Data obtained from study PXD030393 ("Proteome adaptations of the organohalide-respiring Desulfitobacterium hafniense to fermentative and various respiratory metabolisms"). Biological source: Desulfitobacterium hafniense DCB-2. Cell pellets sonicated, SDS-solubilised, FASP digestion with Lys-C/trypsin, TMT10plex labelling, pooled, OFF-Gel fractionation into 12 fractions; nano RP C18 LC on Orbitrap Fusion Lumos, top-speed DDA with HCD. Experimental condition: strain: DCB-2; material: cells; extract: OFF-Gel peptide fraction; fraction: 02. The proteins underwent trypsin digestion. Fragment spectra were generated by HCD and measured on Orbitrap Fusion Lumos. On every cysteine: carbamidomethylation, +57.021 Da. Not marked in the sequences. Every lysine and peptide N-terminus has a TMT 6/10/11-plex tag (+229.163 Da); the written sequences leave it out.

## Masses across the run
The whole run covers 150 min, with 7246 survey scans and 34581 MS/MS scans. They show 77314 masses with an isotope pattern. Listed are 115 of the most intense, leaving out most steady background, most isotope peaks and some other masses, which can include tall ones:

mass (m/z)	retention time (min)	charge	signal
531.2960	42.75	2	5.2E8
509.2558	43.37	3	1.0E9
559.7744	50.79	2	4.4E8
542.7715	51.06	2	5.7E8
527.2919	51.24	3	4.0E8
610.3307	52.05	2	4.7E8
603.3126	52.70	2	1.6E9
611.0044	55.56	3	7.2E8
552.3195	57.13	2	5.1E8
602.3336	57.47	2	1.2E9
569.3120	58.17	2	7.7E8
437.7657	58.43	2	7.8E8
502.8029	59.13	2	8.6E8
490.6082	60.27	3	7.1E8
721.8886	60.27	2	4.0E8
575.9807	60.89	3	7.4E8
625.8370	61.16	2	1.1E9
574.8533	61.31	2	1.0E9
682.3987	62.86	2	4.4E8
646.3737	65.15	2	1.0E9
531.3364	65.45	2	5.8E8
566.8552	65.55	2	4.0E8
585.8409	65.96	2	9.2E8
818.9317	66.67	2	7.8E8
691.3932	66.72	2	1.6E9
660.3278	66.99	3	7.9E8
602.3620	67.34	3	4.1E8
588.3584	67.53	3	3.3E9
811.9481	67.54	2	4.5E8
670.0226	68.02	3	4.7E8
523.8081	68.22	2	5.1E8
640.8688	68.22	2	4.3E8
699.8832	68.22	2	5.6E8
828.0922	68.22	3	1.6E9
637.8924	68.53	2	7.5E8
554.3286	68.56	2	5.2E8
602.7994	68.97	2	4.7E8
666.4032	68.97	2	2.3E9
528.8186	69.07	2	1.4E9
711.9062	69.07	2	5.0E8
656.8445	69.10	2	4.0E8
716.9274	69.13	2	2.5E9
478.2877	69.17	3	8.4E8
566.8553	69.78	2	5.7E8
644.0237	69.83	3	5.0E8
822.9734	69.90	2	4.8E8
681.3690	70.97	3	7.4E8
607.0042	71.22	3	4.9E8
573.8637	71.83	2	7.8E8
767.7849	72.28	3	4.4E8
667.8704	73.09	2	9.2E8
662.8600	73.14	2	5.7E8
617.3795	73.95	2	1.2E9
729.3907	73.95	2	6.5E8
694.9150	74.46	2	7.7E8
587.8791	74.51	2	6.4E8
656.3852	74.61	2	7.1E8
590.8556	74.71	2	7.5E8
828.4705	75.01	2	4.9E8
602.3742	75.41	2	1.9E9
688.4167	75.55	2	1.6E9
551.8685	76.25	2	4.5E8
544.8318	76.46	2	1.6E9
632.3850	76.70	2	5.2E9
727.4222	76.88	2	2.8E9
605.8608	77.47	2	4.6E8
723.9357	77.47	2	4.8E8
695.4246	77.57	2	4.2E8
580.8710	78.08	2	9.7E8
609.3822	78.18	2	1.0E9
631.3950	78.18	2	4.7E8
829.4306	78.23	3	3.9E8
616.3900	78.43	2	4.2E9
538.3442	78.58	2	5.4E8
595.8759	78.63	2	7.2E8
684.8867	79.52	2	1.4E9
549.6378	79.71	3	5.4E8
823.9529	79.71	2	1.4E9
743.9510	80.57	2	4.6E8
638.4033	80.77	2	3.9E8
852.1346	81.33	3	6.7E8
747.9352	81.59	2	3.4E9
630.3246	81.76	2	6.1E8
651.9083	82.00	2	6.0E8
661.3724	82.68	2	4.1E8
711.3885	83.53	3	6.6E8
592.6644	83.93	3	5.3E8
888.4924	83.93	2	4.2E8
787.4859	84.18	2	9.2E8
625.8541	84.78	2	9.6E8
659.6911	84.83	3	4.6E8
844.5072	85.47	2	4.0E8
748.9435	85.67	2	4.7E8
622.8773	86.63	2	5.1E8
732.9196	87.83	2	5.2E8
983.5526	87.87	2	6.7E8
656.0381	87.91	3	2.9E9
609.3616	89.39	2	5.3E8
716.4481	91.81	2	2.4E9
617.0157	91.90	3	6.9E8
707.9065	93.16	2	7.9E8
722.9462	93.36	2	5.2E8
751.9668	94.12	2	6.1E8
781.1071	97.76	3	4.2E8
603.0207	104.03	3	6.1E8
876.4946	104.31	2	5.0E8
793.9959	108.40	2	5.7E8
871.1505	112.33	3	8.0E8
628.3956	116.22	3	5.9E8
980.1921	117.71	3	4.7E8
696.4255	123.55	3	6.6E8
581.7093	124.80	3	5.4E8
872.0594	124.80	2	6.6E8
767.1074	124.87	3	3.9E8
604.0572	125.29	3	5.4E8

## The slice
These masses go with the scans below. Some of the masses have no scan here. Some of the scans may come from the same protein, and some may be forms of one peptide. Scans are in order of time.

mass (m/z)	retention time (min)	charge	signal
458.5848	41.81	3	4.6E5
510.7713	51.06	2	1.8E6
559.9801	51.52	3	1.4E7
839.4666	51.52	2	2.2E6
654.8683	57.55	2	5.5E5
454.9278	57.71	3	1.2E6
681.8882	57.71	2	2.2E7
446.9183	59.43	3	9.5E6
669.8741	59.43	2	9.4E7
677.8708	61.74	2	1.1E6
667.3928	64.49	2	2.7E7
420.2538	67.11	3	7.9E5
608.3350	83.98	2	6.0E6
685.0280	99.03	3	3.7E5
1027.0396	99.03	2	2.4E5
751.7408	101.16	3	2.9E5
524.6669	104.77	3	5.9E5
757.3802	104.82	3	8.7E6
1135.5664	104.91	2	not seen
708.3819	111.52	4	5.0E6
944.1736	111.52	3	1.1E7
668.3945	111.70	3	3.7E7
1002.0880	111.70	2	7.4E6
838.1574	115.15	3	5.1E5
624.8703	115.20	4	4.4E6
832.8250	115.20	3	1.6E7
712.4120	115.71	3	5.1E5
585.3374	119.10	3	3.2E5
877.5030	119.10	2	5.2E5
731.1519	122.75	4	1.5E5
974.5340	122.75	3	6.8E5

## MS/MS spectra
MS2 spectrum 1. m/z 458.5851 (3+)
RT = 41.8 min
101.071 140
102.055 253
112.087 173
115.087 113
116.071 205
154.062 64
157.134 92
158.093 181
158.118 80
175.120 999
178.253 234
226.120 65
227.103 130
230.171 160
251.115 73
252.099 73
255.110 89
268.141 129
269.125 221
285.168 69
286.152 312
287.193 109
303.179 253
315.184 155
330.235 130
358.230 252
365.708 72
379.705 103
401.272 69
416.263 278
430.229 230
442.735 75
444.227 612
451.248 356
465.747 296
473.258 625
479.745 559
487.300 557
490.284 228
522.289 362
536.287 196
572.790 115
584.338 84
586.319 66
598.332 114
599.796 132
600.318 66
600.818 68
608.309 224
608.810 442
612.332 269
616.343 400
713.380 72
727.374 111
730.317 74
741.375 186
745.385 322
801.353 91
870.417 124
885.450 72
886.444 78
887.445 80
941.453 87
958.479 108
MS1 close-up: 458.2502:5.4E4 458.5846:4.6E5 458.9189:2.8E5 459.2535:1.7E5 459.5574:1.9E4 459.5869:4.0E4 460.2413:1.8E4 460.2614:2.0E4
What each peak is: 175.120 = y1; 473.258 = b3; 444.227 = b6²⁺; 479.745 = b7²⁺; 487.300 = y4; 616.343 = y5; 451.248 = y7²⁺; 745.385 = y6; 286.152 = y2-NH3; 416.263 = y3; 612.332 = b4-NH3; 303.179 = y2; 102.055 = immonium E; 358.230 = b2; 536.287 = b8²⁺; 741.375 = b5-NH3; 158.093 = y1-NH3; 112.087 = immonium R-NH3; 230.171 = cleaved tag; 315.184 = b4²⁺; 101.071 = immonium Q; 330.235 = a2; 870.417 = b6-NH3; 598.332 = y5-H2O; 727.374 = y6-H2O; 287.193 = b1; 958.479 = b7; 379.705 = b5²⁺; 941.453 = b7-NH3; 887.445 = b6; 442.735 = y7-NH3²⁺; 285.168 = y2-H2O; 600.818 = b9²⁺ M+1; 600.318 = b9²⁺
Best match: GADREEAIQR
Confidence in the match: high

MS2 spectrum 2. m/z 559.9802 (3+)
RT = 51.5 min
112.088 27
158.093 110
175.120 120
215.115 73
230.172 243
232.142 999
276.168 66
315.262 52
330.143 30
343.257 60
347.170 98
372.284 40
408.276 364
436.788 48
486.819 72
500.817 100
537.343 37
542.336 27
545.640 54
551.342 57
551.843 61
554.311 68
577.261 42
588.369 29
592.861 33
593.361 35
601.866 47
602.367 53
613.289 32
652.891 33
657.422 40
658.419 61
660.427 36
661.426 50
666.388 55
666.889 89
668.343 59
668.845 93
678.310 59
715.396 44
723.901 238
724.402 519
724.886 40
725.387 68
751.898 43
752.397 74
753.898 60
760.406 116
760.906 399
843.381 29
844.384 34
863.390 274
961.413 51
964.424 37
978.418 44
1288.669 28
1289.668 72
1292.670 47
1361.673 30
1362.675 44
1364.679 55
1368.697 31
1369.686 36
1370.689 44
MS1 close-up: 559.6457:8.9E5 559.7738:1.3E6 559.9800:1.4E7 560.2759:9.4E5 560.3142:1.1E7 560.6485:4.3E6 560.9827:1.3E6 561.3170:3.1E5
What each peak is: 232.142 = y2; 408.276 = b3²⁺; 863.390 = y8; 230.172 = cleaved tag; 723.901 = b9²⁺; 175.120 = y1; 158.093 = y1-NH3; 500.817 = b5²⁺; 347.170 = y3; 668.845 = y10²⁺ M+1; 666.889 = b8²⁺ M+1; 215.115 = y2-NH3; 554.311 = precursor-NH3³⁺; 551.843 = b6²⁺ M+1; 343.257 = b1; 668.343 = y10²⁺; 678.310 = y6; 551.342 = b6²⁺; 666.388 = b8²⁺; 602.367 = b7²⁺ M+1; 315.262 = a1; 436.788 = b4²⁺; 601.866 = b7²⁺; 978.418 = y9; 577.261 = y5; 593.361 = b7-H2O²⁺ M+1; 592.861 = b7-H2O²⁺; 330.143 = y3-NH3; 112.088 = immonium R-NH3; 542.336 = b6-H2O²⁺
Best match: IKDGQTTEDGR
Confidence in the match: high

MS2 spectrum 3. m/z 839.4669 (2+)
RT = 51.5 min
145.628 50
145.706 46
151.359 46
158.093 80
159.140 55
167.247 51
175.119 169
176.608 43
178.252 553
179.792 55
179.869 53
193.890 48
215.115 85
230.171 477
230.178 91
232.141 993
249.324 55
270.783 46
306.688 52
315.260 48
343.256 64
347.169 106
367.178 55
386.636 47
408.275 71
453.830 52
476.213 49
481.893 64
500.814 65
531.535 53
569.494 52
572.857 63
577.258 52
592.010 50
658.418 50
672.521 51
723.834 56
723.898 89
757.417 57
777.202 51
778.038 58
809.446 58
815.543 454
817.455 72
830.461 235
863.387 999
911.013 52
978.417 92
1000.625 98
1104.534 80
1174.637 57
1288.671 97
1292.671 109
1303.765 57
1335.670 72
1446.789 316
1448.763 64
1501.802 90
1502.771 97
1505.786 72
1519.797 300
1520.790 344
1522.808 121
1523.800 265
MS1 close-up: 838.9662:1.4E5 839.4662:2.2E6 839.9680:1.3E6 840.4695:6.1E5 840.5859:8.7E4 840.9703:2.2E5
The same neutral mass as scan 2, in a different charge state and at about the same time. The peaks in common include that scan's b5²⁺, b9²⁺, y1, y2, y3, y5, y8 and y9.
What each peak is: 863.387 = y8; 232.141 = y2; 230.171 = cleaved tag; 815.543 = b3; 1446.789 = b9; 830.461 = precursor-H2O²⁺; 175.119 = y1; 347.169 = y3; 1000.625 = b5; 978.417 = y9; 723.898 = b9²⁺; 215.115 = y2-NH3; 158.093 = y1-NH3; 1335.670 = y10; 500.814 = b5²⁺; 343.256 = b1; 577.258 = y5; 672.521 = a2; 476.213 = y4; 315.260 = a1
Best match: IKDGQTTEDGR
Confidence in the match: high

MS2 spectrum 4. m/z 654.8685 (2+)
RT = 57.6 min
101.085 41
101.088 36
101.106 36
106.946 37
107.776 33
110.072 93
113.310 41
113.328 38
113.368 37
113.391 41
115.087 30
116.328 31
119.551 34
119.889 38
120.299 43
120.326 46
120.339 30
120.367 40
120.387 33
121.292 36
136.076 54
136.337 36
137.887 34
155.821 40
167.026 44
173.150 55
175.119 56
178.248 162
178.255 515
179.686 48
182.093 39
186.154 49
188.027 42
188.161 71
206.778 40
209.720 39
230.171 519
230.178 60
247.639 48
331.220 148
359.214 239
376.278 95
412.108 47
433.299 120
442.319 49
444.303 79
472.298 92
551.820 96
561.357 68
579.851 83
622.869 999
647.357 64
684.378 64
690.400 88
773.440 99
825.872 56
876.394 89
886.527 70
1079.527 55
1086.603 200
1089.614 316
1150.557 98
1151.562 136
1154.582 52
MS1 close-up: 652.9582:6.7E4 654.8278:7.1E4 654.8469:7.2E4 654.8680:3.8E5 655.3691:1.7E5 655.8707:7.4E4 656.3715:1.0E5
What each peak is: 622.869 = precursor-CH4SO²⁺; 230.171 = cleaved tag; 359.214 = b1; 331.220 = a1; 433.299 = y2; 773.440 = y5-CH4SO; 376.278 = y1; 472.298 = b2; 690.400 = y4; 444.303 = a2; 886.527 = y6-CH4SO; 561.357 = y3; 684.378 = b4-CH4SO
Best match: ELM[Oxidation]EQGK
Confidence in the match: fairly high

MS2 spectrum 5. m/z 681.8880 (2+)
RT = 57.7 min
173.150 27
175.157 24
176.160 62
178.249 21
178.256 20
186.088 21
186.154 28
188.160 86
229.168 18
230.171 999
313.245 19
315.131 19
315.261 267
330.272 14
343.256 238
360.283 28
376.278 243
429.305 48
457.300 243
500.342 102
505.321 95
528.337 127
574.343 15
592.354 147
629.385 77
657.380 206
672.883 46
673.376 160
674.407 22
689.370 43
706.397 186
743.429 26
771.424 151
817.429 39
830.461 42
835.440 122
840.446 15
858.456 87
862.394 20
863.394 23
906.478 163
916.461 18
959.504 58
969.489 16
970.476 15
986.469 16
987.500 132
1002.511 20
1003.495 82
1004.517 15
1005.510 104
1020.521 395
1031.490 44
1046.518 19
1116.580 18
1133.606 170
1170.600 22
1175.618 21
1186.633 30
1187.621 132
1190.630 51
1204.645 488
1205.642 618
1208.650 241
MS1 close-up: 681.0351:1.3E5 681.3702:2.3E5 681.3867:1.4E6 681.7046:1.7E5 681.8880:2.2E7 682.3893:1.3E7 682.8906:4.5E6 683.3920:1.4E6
What each peak is: 230.171 = cleaved tag; 1020.521 = y7; 315.261 = a1; 376.278 = y1; 457.300 = b2; 343.256 = b1; 657.380 = b4; 706.397 = y4; 906.478 = y6; 673.376 = precursor-NH3²⁺; 771.424 = b5; 592.354 = y3; 987.500 = b7; 528.337 = b3; 835.440 = y5; 500.342 = a3; 505.321 = y2; 858.456 = b6; 1003.495 = y7-NH3; 629.385 = a4; 959.504 = a7; 429.305 = a2; 672.883 = precursor-H2O²⁺; 689.370 = y4-NH3; 830.461 = a6; 817.429 = y5-H2O; 743.429 = a5; 186.088 = internal-NA; 1002.511 = y7-H2O; 315.131 = internal-NAE; 969.489 = b7-H2O; 970.476 = b7-NH3; 574.343 = y3-H2O; 840.446 = b6-H2O
Best match: INAENSEK
Confidence in the match: high

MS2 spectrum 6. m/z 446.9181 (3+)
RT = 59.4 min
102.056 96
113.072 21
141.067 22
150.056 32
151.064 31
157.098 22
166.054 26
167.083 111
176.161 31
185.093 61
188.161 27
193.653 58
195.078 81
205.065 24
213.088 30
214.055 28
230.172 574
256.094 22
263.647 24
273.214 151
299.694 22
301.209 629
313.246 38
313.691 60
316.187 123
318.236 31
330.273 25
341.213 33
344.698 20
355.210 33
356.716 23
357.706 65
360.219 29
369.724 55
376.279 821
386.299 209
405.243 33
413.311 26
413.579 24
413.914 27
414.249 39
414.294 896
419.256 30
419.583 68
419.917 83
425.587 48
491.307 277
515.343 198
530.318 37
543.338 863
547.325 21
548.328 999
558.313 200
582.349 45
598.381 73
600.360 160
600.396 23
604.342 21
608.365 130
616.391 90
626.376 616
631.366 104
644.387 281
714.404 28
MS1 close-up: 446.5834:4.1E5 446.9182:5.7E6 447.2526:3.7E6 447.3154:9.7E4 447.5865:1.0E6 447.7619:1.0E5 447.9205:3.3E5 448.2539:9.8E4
What each peak is: 548.328 = y3; 414.294 = b2; 543.338 = b3; 376.279 = y1; 301.209 = b1; 626.376 = b4-H2O; 230.172 = cleaved tag; 644.387 = b4; 491.307 = y2; 386.299 = a2; 515.343 = a3; 273.214 = a1; 631.366 = y4-CH4SO; 102.056 = immonium E; 616.391 = a4; 425.587 = precursor-CH4SO³⁺; 530.318 = y3-H2O; 205.065 = internal-M[Oxidation]G
Best match: AIETM[Oxidation]GDK
Confidence in the match: high

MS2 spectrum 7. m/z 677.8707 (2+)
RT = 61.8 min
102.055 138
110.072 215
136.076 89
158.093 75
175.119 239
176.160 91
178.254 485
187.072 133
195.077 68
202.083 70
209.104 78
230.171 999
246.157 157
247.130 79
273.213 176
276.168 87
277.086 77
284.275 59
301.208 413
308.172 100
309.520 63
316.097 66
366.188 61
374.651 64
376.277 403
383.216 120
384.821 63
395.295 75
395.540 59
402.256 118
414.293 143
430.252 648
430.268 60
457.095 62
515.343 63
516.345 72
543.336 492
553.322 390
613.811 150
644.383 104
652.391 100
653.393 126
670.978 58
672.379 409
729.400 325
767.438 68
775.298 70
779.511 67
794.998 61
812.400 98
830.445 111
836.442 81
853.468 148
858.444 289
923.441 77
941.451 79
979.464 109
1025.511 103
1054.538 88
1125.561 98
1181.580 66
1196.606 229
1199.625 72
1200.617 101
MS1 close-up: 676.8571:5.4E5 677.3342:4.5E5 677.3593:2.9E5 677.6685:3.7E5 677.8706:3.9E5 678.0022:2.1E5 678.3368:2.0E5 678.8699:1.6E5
Relative to scan 6, this peptide measures about 15.99 Da heavier. Shared peaks include scan 6's b1, b2, b3, b4 and y1.
What each peak is: 230.171 = cleaved tag; 543.336 = b3; 301.208 = b1; 376.277 = y1; 273.213 = a1; 414.293 = b2; 102.055 = immonium E; 979.464 = b7; 644.383 = b4; 812.400 = y5; 1054.538 = y7; 941.451 = y6; 923.441 = y6-H2O; 515.343 = a3
Best match: AIETM[Dioxidation]GDK
Confidence in the match: fairly high

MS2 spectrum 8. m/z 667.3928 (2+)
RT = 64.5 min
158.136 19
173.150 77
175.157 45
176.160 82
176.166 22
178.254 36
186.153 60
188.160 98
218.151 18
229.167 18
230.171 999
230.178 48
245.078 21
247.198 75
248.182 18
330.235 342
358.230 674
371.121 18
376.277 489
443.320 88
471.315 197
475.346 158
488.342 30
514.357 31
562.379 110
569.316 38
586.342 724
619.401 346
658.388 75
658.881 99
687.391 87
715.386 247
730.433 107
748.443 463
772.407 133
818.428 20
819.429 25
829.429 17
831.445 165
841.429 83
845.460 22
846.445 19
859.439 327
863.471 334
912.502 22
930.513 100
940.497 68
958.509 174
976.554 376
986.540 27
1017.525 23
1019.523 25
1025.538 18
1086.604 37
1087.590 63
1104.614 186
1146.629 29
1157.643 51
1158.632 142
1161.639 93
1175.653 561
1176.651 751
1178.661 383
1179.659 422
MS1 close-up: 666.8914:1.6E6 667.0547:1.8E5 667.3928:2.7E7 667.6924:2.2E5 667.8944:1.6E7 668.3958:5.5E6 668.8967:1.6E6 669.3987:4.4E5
What each peak is: 230.171 = cleaved tag; 586.342 = b3; 358.230 = b1; 376.277 = y1; 748.443 = y5; 976.554 = y7; 619.401 = y4; 330.235 = a1; 863.471 = y6; 859.439 = b6; 715.386 = b4; 471.315 = b2; 958.509 = b7; 831.445 = a6; 475.346 = y2; 772.407 = b5; 562.379 = y3; 730.433 = y5-H2O; 930.513 = a7; 658.881 = precursor-NH3²⁺; 443.320 = a2; 687.391 = a4; 841.429 = b6-H2O; 658.388 = precursor-H2O²⁺; 940.497 = b7-H2O; 569.316 = b3-NH3; 845.460 = y6-H2O; 245.078 = internal-DE; 846.445 = y6-NH3
Best match: QLDEGSVK
Confidence in the match: high

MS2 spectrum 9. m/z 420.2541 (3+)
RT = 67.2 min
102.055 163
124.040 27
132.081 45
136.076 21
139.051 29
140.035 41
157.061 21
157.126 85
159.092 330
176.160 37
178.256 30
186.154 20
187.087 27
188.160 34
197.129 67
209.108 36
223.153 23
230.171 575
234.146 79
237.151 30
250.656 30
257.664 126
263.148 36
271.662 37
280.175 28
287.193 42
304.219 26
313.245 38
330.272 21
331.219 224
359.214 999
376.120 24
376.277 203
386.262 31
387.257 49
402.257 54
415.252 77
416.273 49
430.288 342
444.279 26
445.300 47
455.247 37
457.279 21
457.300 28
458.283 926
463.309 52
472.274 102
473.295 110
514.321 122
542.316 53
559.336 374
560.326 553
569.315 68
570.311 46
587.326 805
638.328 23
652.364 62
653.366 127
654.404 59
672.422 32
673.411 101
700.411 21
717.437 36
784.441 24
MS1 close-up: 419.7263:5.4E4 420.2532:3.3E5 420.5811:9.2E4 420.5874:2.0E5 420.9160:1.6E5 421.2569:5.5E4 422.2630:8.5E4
What each peak is: -
Best match: unassigned

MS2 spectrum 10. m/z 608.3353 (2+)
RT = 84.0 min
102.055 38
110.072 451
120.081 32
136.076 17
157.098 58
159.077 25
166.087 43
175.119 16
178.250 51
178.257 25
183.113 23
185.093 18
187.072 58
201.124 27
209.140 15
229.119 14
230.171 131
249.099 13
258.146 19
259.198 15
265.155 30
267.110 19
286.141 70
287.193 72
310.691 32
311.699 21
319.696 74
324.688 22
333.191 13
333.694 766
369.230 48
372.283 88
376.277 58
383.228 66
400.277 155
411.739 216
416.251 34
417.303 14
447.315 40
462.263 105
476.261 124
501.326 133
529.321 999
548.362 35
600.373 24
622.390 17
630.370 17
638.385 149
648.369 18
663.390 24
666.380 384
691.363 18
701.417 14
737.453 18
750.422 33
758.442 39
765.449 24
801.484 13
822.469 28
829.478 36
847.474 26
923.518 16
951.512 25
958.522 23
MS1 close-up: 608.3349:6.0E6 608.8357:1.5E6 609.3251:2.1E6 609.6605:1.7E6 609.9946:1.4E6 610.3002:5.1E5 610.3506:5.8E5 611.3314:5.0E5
What each peak is: 529.321 = b3; 333.694 = b4²⁺; 110.072 = immonium H; 666.380 = b4; 411.739 = b6²⁺; 400.277 = b2; 638.385 = a4; 501.326 = a3; 230.171 = cleaved tag; 476.261 = b7²⁺; 372.283 = a2; 287.193 = b1; 286.141 = internal-VGE; 383.228 = b5²⁺; 157.098 = internal-VG; 187.072 = internal-GE; 166.087 = y1; 102.055 = immonium E; 120.081 = immonium F; 265.155 = y2; 822.469 = b6; 201.124 = internal-EV-CO; 951.512 = b7; 159.077 = internal-GE-CO; 765.449 = b5; 324.688 = b4-H2O²⁺; 267.110 = internal-EH; 737.453 = a5; 648.369 = b4-H2O; 923.518 = a7; 259.198 = a1; 229.119 = internal-EV; 249.099 = internal-EH-H2O
Best match: GIEHVGEVF
Confidence in the match: high

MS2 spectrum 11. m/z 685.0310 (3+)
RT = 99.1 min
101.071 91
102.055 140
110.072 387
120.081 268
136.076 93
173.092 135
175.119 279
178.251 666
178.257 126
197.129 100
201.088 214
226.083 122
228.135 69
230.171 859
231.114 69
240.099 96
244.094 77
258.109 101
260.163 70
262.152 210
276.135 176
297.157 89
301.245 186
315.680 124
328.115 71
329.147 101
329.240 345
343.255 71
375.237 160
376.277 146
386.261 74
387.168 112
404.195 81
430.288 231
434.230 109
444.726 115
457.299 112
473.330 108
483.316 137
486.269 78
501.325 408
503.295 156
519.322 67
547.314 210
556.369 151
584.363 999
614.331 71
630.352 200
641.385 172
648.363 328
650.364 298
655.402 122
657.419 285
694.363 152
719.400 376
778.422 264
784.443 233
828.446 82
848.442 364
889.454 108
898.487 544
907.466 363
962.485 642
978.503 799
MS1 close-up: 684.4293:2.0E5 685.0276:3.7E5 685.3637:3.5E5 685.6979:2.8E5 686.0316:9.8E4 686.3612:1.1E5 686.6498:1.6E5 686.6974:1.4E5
What each peak is: 584.363 = b4-CH4SO; 230.171 = cleaved tag; 978.503 = y8; 962.485 = b7; 898.487 = b7-CH4SO; 719.400 = b5; 848.442 = b6; 907.466 = y7; 648.363 = b4; 650.364 = y5; 175.119 = y1; 120.081 = immonium F; 778.422 = y6; 784.443 = b6-CH4SO; 547.314 = b3; 262.152 = y2; 630.352 = b4-H2O; 375.237 = y3; 503.295 = y4; 102.055 = immonium E; 483.316 = b3-CH4SO; 655.402 = b5-CH4SO; 434.230 = b2; 889.454 = y7-H2O; 329.147 = internal-AEQ; 101.071 = immonium Q; 404.195 = internal-QFQ; 486.269 = y4-NH3; 519.322 = a3
Best match: M[Oxidation]GLTAENIAEQFQISR
Confidence in the match: high

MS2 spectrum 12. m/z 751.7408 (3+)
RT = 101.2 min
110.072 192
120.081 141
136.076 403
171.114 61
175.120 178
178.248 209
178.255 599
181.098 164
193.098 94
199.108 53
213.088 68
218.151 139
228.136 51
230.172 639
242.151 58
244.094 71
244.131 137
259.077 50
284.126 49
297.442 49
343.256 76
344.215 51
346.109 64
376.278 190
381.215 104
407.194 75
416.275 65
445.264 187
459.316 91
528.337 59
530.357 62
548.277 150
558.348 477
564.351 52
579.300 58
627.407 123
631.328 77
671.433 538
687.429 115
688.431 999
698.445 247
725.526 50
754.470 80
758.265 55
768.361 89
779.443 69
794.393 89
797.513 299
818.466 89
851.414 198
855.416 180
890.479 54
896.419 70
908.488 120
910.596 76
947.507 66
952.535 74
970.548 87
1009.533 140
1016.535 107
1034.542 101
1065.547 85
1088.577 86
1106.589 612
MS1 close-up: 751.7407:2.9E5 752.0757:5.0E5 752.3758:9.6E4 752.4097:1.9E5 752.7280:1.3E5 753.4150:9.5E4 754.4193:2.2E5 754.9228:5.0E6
What each peak is: 230.172 = cleaved tag; 1106.589 = y9; 671.433 = b4; 558.348 = b3; 136.076 = immonium Y; 445.264 = b2; 175.120 = y1; 1009.533 = y8; 908.488 = y7; 1016.535 = b7-H2O; 1034.542 = b7; 818.466 = b5; 970.548 = b7-CH4SO; 1088.577 = y9-H2O; 754.470 = b5-CH4SO; 779.443 = y6; 947.507 = b6; 530.357 = a3; 890.479 = y7-H2O; 564.351 = y4; 344.215 = b1
Best match: NTLLM[Oxidation]ESLPTENTYIIR
Confidence in the match: high

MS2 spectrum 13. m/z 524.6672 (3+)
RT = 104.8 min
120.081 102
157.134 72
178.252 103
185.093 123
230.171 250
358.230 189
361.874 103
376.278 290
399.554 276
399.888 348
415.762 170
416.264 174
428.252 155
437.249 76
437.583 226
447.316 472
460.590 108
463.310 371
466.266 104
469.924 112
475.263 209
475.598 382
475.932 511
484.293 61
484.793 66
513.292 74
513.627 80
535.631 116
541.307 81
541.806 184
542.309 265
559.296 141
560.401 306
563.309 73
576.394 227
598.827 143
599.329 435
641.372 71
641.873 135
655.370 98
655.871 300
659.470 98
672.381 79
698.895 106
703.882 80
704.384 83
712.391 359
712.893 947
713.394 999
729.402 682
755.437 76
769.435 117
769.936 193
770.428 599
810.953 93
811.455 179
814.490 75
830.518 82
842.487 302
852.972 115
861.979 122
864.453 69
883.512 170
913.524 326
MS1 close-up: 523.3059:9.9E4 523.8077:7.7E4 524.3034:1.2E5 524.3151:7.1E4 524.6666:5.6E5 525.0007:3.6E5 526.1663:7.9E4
What each peak is: 729.402 = b5; 447.316 = y2; 913.524 = b7; 560.401 = y3; 842.487 = b6; 376.278 = y1; 230.171 = cleaved tag; 559.296 = b3; 659.470 = y4; 672.381 = b4; 814.490 = a6
Best match: AEELGLAVLAK
Confidence in the match: high

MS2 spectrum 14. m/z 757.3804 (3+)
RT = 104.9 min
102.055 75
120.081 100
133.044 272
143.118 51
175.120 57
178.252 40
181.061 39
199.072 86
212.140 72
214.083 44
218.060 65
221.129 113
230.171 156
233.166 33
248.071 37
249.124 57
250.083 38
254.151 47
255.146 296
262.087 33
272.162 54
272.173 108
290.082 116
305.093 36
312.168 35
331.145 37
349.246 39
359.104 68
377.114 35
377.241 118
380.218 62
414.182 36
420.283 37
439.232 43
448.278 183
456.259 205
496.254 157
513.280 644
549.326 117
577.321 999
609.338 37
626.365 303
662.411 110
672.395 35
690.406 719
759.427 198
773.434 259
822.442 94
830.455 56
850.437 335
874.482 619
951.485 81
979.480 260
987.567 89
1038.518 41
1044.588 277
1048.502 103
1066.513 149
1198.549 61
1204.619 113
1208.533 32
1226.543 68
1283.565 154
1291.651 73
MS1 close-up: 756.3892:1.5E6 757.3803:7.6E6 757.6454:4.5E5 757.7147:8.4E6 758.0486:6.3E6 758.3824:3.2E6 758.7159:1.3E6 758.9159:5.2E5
What each peak is: 577.321 = b3; 690.406 = b4; 513.280 = y5; 874.482 = y8; 850.437 = b5; 626.365 = y6; 255.146 = y2-NH3; 1044.588 = y10; 133.044 = immonium C(cam); 979.480 = b6; 773.434 = y7; 456.259 = y4; 448.278 = b2; 496.254 = y5-NH3; 230.171 = cleaved tag; 1283.565 = b9; 1066.513 = b7; 377.241 = b1; 549.326 = a3; 290.082 = internal-CE; 221.129 = internal-TF-CO; 1204.619 = y11; 662.411 = a4; 272.173 = y2; 1048.502 = b7-H2O; 120.081 = immonium F; 822.442 = a5; 987.567 = y9; 951.485 = a6; 102.055 = immonium E; 1291.651 = y12; 359.104 = internal-CES-H2O; 1226.543 = b8; 218.060 = internal-CG; 1198.549 = a8; 175.120 = y1; 249.124 = internal-TF; 272.162 = internal-GIT; 254.151 = internal-GIT-H2O; 439.232 = y4-NH3; 1038.518 = a7; 349.246 = a1; 609.338 = y6-NH3; 248.071 = internal-SC; 420.283 = a2; 331.145 = internal-CGI; 305.093 = internal-SCG; 377.114 = internal-CES; 672.395 = b4-H2O; 262.087 = internal-CE-CO; 1208.533 = b8-H2O
Best match: FAEICESCGITFIGPSPR
Confidence in the match: high

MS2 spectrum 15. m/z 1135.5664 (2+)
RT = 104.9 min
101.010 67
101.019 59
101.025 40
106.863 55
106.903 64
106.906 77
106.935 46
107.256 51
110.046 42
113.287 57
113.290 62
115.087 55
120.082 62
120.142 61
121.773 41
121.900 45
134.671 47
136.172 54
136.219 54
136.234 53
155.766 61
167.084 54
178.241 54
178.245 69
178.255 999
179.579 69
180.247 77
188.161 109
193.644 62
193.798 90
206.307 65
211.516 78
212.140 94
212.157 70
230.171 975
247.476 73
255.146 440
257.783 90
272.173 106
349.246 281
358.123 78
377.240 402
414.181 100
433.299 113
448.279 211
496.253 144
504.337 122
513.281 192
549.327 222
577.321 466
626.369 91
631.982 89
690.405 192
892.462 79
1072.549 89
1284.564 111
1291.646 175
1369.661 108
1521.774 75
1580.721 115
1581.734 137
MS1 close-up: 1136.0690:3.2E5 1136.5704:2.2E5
The same neutral mass as scan 14, at another charge and at about the same time. The peaks in common include scan 14's b1, b2, b3, b4, y2, y5, y6 and y12.
What each peak is: 230.171 = cleaved tag; 577.321 = b3; 255.146 = y2-NH3; 377.240 = b1; 349.246 = a1; 549.327 = a3; 448.279 = b2; 513.281 = y5; 690.405 = b4; 1291.646 = y12; 496.253 = y5-NH3; 1581.734 = y14 M+1; 1580.721 = y14; 272.173 = y2; 626.369 = y6; 120.082 = immonium F
Best match: FAEICESCGITFIGPSPR
Confidence in the match: fairly high

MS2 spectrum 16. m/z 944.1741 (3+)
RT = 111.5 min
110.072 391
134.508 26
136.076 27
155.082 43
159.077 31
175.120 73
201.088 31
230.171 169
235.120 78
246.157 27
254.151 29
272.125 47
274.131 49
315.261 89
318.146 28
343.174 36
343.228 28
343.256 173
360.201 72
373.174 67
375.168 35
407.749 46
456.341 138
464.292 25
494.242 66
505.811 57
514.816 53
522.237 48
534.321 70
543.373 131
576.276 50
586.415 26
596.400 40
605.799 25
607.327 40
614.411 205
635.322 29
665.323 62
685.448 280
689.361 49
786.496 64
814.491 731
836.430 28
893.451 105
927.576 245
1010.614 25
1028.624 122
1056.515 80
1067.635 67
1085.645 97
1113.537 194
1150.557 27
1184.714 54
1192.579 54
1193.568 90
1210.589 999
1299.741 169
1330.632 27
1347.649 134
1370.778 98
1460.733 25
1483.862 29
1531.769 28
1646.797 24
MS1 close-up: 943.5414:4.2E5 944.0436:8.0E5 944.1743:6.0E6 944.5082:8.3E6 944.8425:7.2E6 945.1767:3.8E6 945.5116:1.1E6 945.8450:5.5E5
What each peak is: 1210.589 = y11; 814.491 = b6; 110.072 = immonium H; 685.448 = b5; 927.576 = b7; 614.411 = b4; 1113.537 = y10; 343.256 = b1; 230.171 = cleaved tag; 1299.741 = b11; 456.341 = b2; 1347.649 = y12; 543.373 = b3; 1028.624 = b8; 893.451 = y8; 1370.778 = b12; 1085.645 = b9; 1193.568 = y11-NH3; 315.261 = a1; 1056.515 = y9; 235.120 = internal-HP; 175.120 = y1; 360.201 = y3; 1067.635 = b9-H2O; 373.174 = internal-TGVD; 786.496 = a6; 665.323 = y12-H2O²⁺; 1184.714 = b10; 1192.579 = y11-H2O; 576.276 = y5; 689.361 = y6; 522.237 = internal-PGYGF; 272.125 = internal-AAE; 155.082 = internal-PG; 596.400 = b4-H2O; 343.174 = y3-NH3; 375.168 = internal-PGYG; 159.077 = internal-SA; 201.088 = internal-AE; 635.322 = internal-PGYGFL; 1483.862 = b13; 1531.769 = y14; 836.430 = y7; 318.146 = internal-PGY; 246.157 = y2; 136.076 = immonium Y; 1330.632 = y12-NH3; 586.415 = a4; 605.799 = y11²⁺; 1460.733 = y13; 1010.614 = b8-H2O; 1646.797 = y15
Best match: IISAAELTGVDAIHPGYGFLSENAR
Confidence in the match: high

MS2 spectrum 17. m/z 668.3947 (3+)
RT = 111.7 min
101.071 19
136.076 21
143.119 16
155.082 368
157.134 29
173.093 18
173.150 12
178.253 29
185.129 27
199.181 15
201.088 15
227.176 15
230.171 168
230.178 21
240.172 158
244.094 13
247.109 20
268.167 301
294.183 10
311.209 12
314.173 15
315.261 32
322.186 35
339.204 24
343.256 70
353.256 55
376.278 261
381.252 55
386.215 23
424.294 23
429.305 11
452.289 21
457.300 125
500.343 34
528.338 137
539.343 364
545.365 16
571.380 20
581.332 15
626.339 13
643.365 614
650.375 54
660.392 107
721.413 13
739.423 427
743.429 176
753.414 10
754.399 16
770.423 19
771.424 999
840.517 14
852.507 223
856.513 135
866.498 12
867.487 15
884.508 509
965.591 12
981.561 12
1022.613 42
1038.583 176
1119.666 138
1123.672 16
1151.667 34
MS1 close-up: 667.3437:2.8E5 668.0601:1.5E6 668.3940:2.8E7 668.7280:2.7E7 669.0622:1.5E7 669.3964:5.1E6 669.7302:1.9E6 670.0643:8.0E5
What each peak is: 771.424 = b5; 643.365 = b4; 884.508 = b6; 739.423 = y4; 155.082 = internal-PG; 539.343 = y2; 268.167 = internal-IPG; 376.278 = y1; 852.507 = y5; 1038.583 = b8; 743.429 = a5; 230.171 = cleaved tag; 1119.666 = y8; 528.338 = b3; 856.513 = a6; 457.300 = b2; 343.256 = b1; 381.252 = internal-IPGI; 650.375 = y3-H2O; 1022.613 = y7; 500.343 = a3; 1151.667 = b9; 315.261 = a1; 157.134 = internal-LA-CO; 185.129 = internal-LA; 339.204 = internal-QIP; 452.289 = internal-PGILA; 136.076 = immonium Y; 101.071 = immonium Q; 173.093 = internal-AE-CO; 1123.672 = a9; 754.399 = b5-NH3; 201.088 = internal-AE; 581.332 = internal-PGILAE; 314.173 = internal-LAE; 867.487 = b6-NH3; 227.176 = internal-IL; 199.181 = internal-IL-CO; 244.094 = internal-DQ; 721.413 = y4-H2O; 626.339 = b4-NH3; 965.591 = y6; 866.498 = b6-H2O; 981.561 = b7; 429.305 = a2; 753.414 = b5-H2O
Best match: LNADQIPGILAEYK
Confidence in the match: high

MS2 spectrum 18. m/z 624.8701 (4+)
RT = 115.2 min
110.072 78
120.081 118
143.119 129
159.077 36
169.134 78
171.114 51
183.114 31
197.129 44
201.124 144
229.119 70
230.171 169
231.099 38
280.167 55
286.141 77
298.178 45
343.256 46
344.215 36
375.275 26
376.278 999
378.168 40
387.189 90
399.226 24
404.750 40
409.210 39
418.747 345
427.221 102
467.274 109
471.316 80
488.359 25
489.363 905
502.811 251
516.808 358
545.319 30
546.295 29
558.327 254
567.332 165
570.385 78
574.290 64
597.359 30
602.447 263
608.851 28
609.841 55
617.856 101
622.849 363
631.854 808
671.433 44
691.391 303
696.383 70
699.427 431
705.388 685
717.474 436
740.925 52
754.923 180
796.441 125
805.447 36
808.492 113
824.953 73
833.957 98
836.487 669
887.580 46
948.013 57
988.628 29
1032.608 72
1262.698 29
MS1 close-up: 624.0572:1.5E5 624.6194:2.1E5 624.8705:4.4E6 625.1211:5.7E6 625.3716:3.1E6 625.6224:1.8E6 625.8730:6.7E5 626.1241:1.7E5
What each peak is: 376.278 = y1; 489.363 = y2; 631.854 = b9²⁺; 705.388 = b10²⁺; 836.487 = b5; 717.474 = y4; 699.427 = b4; 622.849 = b9-H2O²⁺; 516.808 = b7²⁺; 418.747 = b5²⁺; 602.447 = y3; 558.327 = b8-H2O²⁺; 754.923 = b11²⁺; 230.171 = cleaved tag; 567.332 = b8²⁺; 201.124 = internal-VT; 143.119 = internal-GI-CO; 796.441 = b12-H2O²⁺; 120.081 = immonium F; 808.492 = a5; 467.274 = b6²⁺; 427.221 = internal-PVTE; 833.957 = b13²⁺; 387.189 = internal-TGID; 471.316 = b2; 570.385 = b3; 169.134 = internal-PV-CO; 110.072 = immonium H; 286.141 = internal-GID; 824.953 = b13-H2O²⁺; 1032.608 = b7; 229.119 = internal-VE; 696.383 = b10-H2O²⁺; 574.290 = internal-PVTEF; 948.013 = b15²⁺; 280.167 = internal-PVT-H2O; 171.114 = internal-GI; 343.256 = b1; 887.580 = y6; 298.178 = internal-PVT; 197.129 = internal-PV; 671.433 = a4; 378.168 = internal-TEF; 231.099 = internal-TE; 159.077 = internal-TG; 805.447 = b12²⁺; 183.114 = internal-VT-H2O; 1262.698 = b9; 988.628 = y7; 399.226 = internal-GIDL
Best match: IQVEHPVTEFVTGIDLLK
Confidence in the match: high

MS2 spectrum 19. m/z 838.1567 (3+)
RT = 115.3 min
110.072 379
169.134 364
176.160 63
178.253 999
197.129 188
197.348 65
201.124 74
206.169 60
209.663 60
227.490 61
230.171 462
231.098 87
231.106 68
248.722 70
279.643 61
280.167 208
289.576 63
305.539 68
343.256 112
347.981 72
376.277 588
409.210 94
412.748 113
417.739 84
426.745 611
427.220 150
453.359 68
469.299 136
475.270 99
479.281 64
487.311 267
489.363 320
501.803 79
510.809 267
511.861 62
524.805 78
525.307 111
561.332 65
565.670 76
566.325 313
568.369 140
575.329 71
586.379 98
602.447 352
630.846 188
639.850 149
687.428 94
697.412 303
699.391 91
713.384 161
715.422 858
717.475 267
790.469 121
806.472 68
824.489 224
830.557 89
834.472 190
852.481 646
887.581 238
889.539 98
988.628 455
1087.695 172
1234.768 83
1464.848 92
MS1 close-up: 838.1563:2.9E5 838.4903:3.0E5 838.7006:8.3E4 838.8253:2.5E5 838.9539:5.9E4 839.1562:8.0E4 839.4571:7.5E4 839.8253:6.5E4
What each peak is: -
Best match: unknown

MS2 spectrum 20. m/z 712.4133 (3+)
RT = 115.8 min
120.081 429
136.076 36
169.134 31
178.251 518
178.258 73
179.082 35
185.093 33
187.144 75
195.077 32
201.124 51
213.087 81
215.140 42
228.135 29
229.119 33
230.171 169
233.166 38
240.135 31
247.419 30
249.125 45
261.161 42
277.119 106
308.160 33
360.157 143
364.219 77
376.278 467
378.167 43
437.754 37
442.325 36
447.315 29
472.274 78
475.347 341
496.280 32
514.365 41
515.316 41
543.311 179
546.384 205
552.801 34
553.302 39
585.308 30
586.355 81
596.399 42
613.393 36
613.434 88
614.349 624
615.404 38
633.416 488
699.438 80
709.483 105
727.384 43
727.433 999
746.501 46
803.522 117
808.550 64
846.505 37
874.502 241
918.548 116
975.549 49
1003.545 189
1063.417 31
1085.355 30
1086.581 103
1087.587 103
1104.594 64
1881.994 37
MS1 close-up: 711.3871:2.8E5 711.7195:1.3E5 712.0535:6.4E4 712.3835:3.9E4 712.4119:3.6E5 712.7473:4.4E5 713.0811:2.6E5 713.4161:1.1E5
What each peak is: 727.433 = b6; 614.349 = b5; 633.416 = y4; 376.278 = y1; 120.081 = immonium F; 475.347 = y2; 874.502 = b7; 546.384 = y3; 1003.545 = b8; 543.311 = b4; 230.171 = cleaved tag; 360.157 = internal-FET-H2O; 803.522 = y6; 918.548 = y7; 277.119 = internal-FE; 1087.587 = b9-H2O M+1; 1086.581 = b9-H2O; 586.355 = a5; 699.438 = a6; 472.274 = b3; 187.144 = internal-TL-CO; 1104.594 = b9; 201.124 = internal-LS; 975.549 = a8; 746.501 = y5; 249.125 = internal-FE-CO; 378.167 = internal-FET; 261.161 = internal-LF; 215.140 = internal-TL; 515.316 = a4; 615.404 = y4-H2O; 233.166 = internal-LF-CO; 846.505 = a7; 229.119 = internal-LD
Best match: AGNAALFETLDGLSAVK
Confidence in the match: high

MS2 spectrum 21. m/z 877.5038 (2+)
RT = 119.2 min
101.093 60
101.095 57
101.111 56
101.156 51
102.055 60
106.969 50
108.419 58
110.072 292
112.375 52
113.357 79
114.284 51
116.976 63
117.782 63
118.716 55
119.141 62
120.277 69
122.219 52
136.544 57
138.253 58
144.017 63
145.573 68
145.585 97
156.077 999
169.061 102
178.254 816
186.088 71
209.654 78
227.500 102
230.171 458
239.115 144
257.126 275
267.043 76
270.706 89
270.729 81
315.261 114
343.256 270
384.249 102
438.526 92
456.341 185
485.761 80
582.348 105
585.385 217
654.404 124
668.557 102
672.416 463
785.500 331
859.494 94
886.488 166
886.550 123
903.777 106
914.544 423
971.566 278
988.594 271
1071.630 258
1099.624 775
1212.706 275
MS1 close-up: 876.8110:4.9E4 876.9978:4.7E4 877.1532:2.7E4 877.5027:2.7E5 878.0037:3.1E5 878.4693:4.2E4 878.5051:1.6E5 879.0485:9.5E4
What each peak is: 156.077 = y1; 1099.624 = b8; 672.416 = b4; 230.171 = cleaved tag; 914.544 = b6; 785.500 = b5; 110.072 = immonium H; 971.566 = b7; 1212.706 = b9; 257.126 = y2; 343.256 = b1; 1071.630 = a8; 585.385 = b3; 456.341 = b2; 239.115 = y2-H2O; 654.404 = b4-H2O; 886.550 = a6; 315.261 = a1; 186.088 = internal-GQ; 102.055 = immonium E
Best match: LLESIEGQLIATTH
Confidence in the match: high

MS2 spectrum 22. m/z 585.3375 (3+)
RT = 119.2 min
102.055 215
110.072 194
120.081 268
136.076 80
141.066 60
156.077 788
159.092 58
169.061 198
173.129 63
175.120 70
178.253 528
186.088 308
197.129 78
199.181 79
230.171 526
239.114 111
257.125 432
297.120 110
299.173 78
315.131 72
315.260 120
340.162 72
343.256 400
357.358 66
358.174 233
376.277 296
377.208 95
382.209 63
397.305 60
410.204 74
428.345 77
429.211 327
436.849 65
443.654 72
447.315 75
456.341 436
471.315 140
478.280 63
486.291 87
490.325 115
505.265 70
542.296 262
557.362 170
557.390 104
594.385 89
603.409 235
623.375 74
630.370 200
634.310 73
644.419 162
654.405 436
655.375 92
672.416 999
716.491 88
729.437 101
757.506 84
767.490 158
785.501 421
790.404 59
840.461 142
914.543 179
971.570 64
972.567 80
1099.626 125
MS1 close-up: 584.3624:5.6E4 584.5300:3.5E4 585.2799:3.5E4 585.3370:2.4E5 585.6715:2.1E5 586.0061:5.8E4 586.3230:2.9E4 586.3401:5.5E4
The same neutral mass as scan 21, at another charge and at about the same time. Shared peaks include that scan's b2, b4, b5, b6, b7, b8, y1 and y2.
What each peak is: 672.416 = b4; 156.077 = y1; 230.171 = cleaved tag; 456.341 = b2; 654.405 = b4-H2O; 257.125 = y2; 785.501 = b5; 343.256 = b1; 429.211 = y4; 186.088 = internal-GQ; 542.296 = y5; 358.174 = y3; 102.055 = immonium E; 110.072 = immonium H; 914.543 = b6; 644.419 = a4; 767.490 = b5-H2O; 840.461 = y8; 1099.626 = b8; 315.260 = a1; 239.114 = y2-H2O; 297.120 = internal-EGQ-H2O; 557.390 = a3; 655.375 = y6; 757.506 = a5; 299.173 = internal-GQL; 428.345 = a2; 315.131 = internal-EGQ; 340.162 = y3-H2O; 971.570 = b7
Best match: LLESIEGQLIATTH
Confidence in the match: high

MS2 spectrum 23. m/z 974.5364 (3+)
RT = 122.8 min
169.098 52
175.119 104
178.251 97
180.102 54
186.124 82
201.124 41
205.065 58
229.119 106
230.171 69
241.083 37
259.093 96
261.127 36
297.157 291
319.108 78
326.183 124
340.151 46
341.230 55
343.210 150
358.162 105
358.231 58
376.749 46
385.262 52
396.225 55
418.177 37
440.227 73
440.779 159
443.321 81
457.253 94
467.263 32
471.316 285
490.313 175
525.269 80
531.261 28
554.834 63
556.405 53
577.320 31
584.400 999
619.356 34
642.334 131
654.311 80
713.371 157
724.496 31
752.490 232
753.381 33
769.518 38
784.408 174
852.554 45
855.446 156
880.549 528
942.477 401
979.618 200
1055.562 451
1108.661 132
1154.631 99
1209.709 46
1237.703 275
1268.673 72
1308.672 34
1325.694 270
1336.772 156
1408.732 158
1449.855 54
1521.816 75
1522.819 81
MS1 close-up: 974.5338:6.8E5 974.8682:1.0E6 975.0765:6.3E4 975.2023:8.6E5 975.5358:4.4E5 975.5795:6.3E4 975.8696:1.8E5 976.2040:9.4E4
What each peak is: 584.400 = b4; 880.549 = b7; 1055.562 = y11; 942.477 = y10; 297.157 = internal-PAQ; 471.316 = b3; 1237.703 = b10; 1325.694 = y14; 752.490 = b6; 979.618 = b8; 784.408 = y8; 1408.732 = y15-CH4SO; 713.371 = y7; 1336.772 = b11; 855.446 = y9; 343.210 = y3; 1108.661 = b9; 642.334 = y6; 326.183 = y3-NH3; 229.119 = internal-VE; 358.162 = internal-VEE; 175.119 = y1; 1154.631 = y12; 259.093 = internal-EE; 457.253 = y4; 1522.819 = y16-CH4SO M+1; 443.321 = a3; 525.269 = internal-PAQVE; 654.311 = internal-PAQVEE; 319.108 = internal-M[Oxidation]GN; 1521.816 = y16-CH4SO; 440.227 = y4-NH3; 1268.673 = y13; 230.171 = cleaved tag; 358.231 = b2; 205.065 = internal-M[Oxidation]G; 396.225 = internal-PAQV; 1449.855 = b12; 556.405 = a4; 169.098 = internal-PA; 1209.709 = a10; 340.151 = internal-VEE-H2O; 852.554 = a7; 201.124 = internal-LS; 418.177 = internal-M[Oxidation]GNV; 241.083 = internal-EE-H2O; 261.127 = internal-IM[Oxidation]; 1308.672 = y14-NH3; 724.496 = a6
Best match: AGILPAQVEEVIM[Oxidation]GNVLSAAAGQNPAR
Confidence in the match: high

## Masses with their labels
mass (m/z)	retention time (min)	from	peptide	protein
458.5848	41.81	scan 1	GADREEAIQR	Biotin carboxylase (B8FQ64)
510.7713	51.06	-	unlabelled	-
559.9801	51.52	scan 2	IKDGQTTEDGR	NADH dehydrogenase (Ubiquinone) 24 kDa subunit (B8G2D4)
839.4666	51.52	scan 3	IKDGQTTEDGR	NADH dehydrogenase (Ubiquinone) 24 kDa subunit (B8G2D4)
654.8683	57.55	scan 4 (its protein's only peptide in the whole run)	ELM[Oxidation]EQGK	Molybdopterin oxidoreductase (B8FTE3) (rests on one peptide)
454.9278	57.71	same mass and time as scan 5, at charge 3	INAENSEK	Biotin carboxylase (B8FQ64)
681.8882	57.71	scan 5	INAENSEK	Biotin carboxylase (B8FQ64)
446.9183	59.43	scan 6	AIETM[Oxidation]GDK	Biotin carboxylase (B8FQ64)
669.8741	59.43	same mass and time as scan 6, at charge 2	AIETM[Oxidation]GDK	Biotin carboxylase (B8FQ64)
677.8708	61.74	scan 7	AIETM[Dioxidation]GDK	Biotin carboxylase (B8FQ64)
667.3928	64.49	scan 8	QLDEGSVK	ATPase AAA-type core domain-containing protein (B8FXS6)
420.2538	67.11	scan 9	unlabelled	-
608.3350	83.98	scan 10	GIEHVGEVF	Putative gluconeogenesis factor (B8FXW5)
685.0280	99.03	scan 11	M[Oxidation]GLTAENIAEQFQISR	Acetyl-CoA acetyltransferase (B8FXG1)
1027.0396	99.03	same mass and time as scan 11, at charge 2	M[Oxidation]GLTAENIAEQFQISR	Acetyl-CoA acetyltransferase (B8FXG1)
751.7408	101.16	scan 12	NTLLM[Oxidation]ESLPTENTYIIR	ATPase AAA-type core domain-containing protein (B8FXS6)
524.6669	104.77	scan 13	AEELGLAVLAK	Acetyl-CoA acetyltransferase (B8FXG1)
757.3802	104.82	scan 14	FAEICESCGITFIGPSPR	Biotin carboxylase (B8FQ64)
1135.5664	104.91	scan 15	FAEICESCGITFIGPSPR	Biotin carboxylase (B8FQ64)
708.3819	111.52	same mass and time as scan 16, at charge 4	IISAAELTGVDAIHPGYGFLSENAR	Biotin carboxylase (B8FQ64)
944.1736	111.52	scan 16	IISAAELTGVDAIHPGYGFLSENAR	Biotin carboxylase (B8FQ64)
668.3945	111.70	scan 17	LNADQIPGILAEYK	NADH dehydrogenase (Ubiquinone) 24 kDa subunit (B8G2D4)
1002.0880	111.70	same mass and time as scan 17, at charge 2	LNADQIPGILAEYK	NADH dehydrogenase (Ubiquinone) 24 kDa subunit (B8G2D4)
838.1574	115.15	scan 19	unlabelled	-
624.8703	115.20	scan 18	IQVEHPVTEFVTGIDLLK	Biotin carboxylase (B8FQ64)
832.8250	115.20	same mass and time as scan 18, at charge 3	IQVEHPVTEFVTGIDLLK	Biotin carboxylase (B8FQ64)
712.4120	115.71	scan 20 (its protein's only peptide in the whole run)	AGNAALFETLDGLSAVK	Peptidase C45 acyl-coenzyme A:6-aminopenicillanic acid acyl-transferase (B8FSY1) (rests on one peptide)
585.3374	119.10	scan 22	LLESIEGQLIATTH	ATPase AAA-type core domain-containing protein (B8FXS6)
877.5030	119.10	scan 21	LLESIEGQLIATTH	ATPase AAA-type core domain-containing protein (B8FXS6)
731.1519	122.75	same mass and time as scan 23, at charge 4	AGILPAQVEEVIM[Oxidation]GNVLSAAAGQNPAR	Acetyl-CoA acetyltransferase (B8FXG1)
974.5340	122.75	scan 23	AGILPAQVEEVIM[Oxidation]GNVLSAAAGQNPAR	Acetyl-CoA acetyltransferase (B8FXG1)

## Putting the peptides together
- Scans 1, 5, 6, 7, 14, 15, 16 and 18: 6 peptides of Biotin carboxylase (Dhaf_3507, B8FQ64). These scans cover residues 66-116, 293-310, 339-346 and 393-402 of its 448 residues.
- Scans 2, 3 and 17: 2 peptides of NADH dehydrogenase (Ubiquinone) 24 kDa subunit (Dhaf_1396, B8G2D4). These scans cover residues 109-119 and 147-160 of its 160 residues.
- Scans 8, 12, 21 and 22: 3 peptides of ATPase AAA-type core domain-containing protein (Dhaf_4680, B8FXS6). These scans cover residues 249-256 and 361-391 of its 458 residues.
- Scans 11, 13 and 23: 3 peptides of Acetyl-CoA acetyltransferase (Dhaf_2857, B8FXG1). These scans cover residues 41-67, 157-172 and 265-275 of its 392 residues.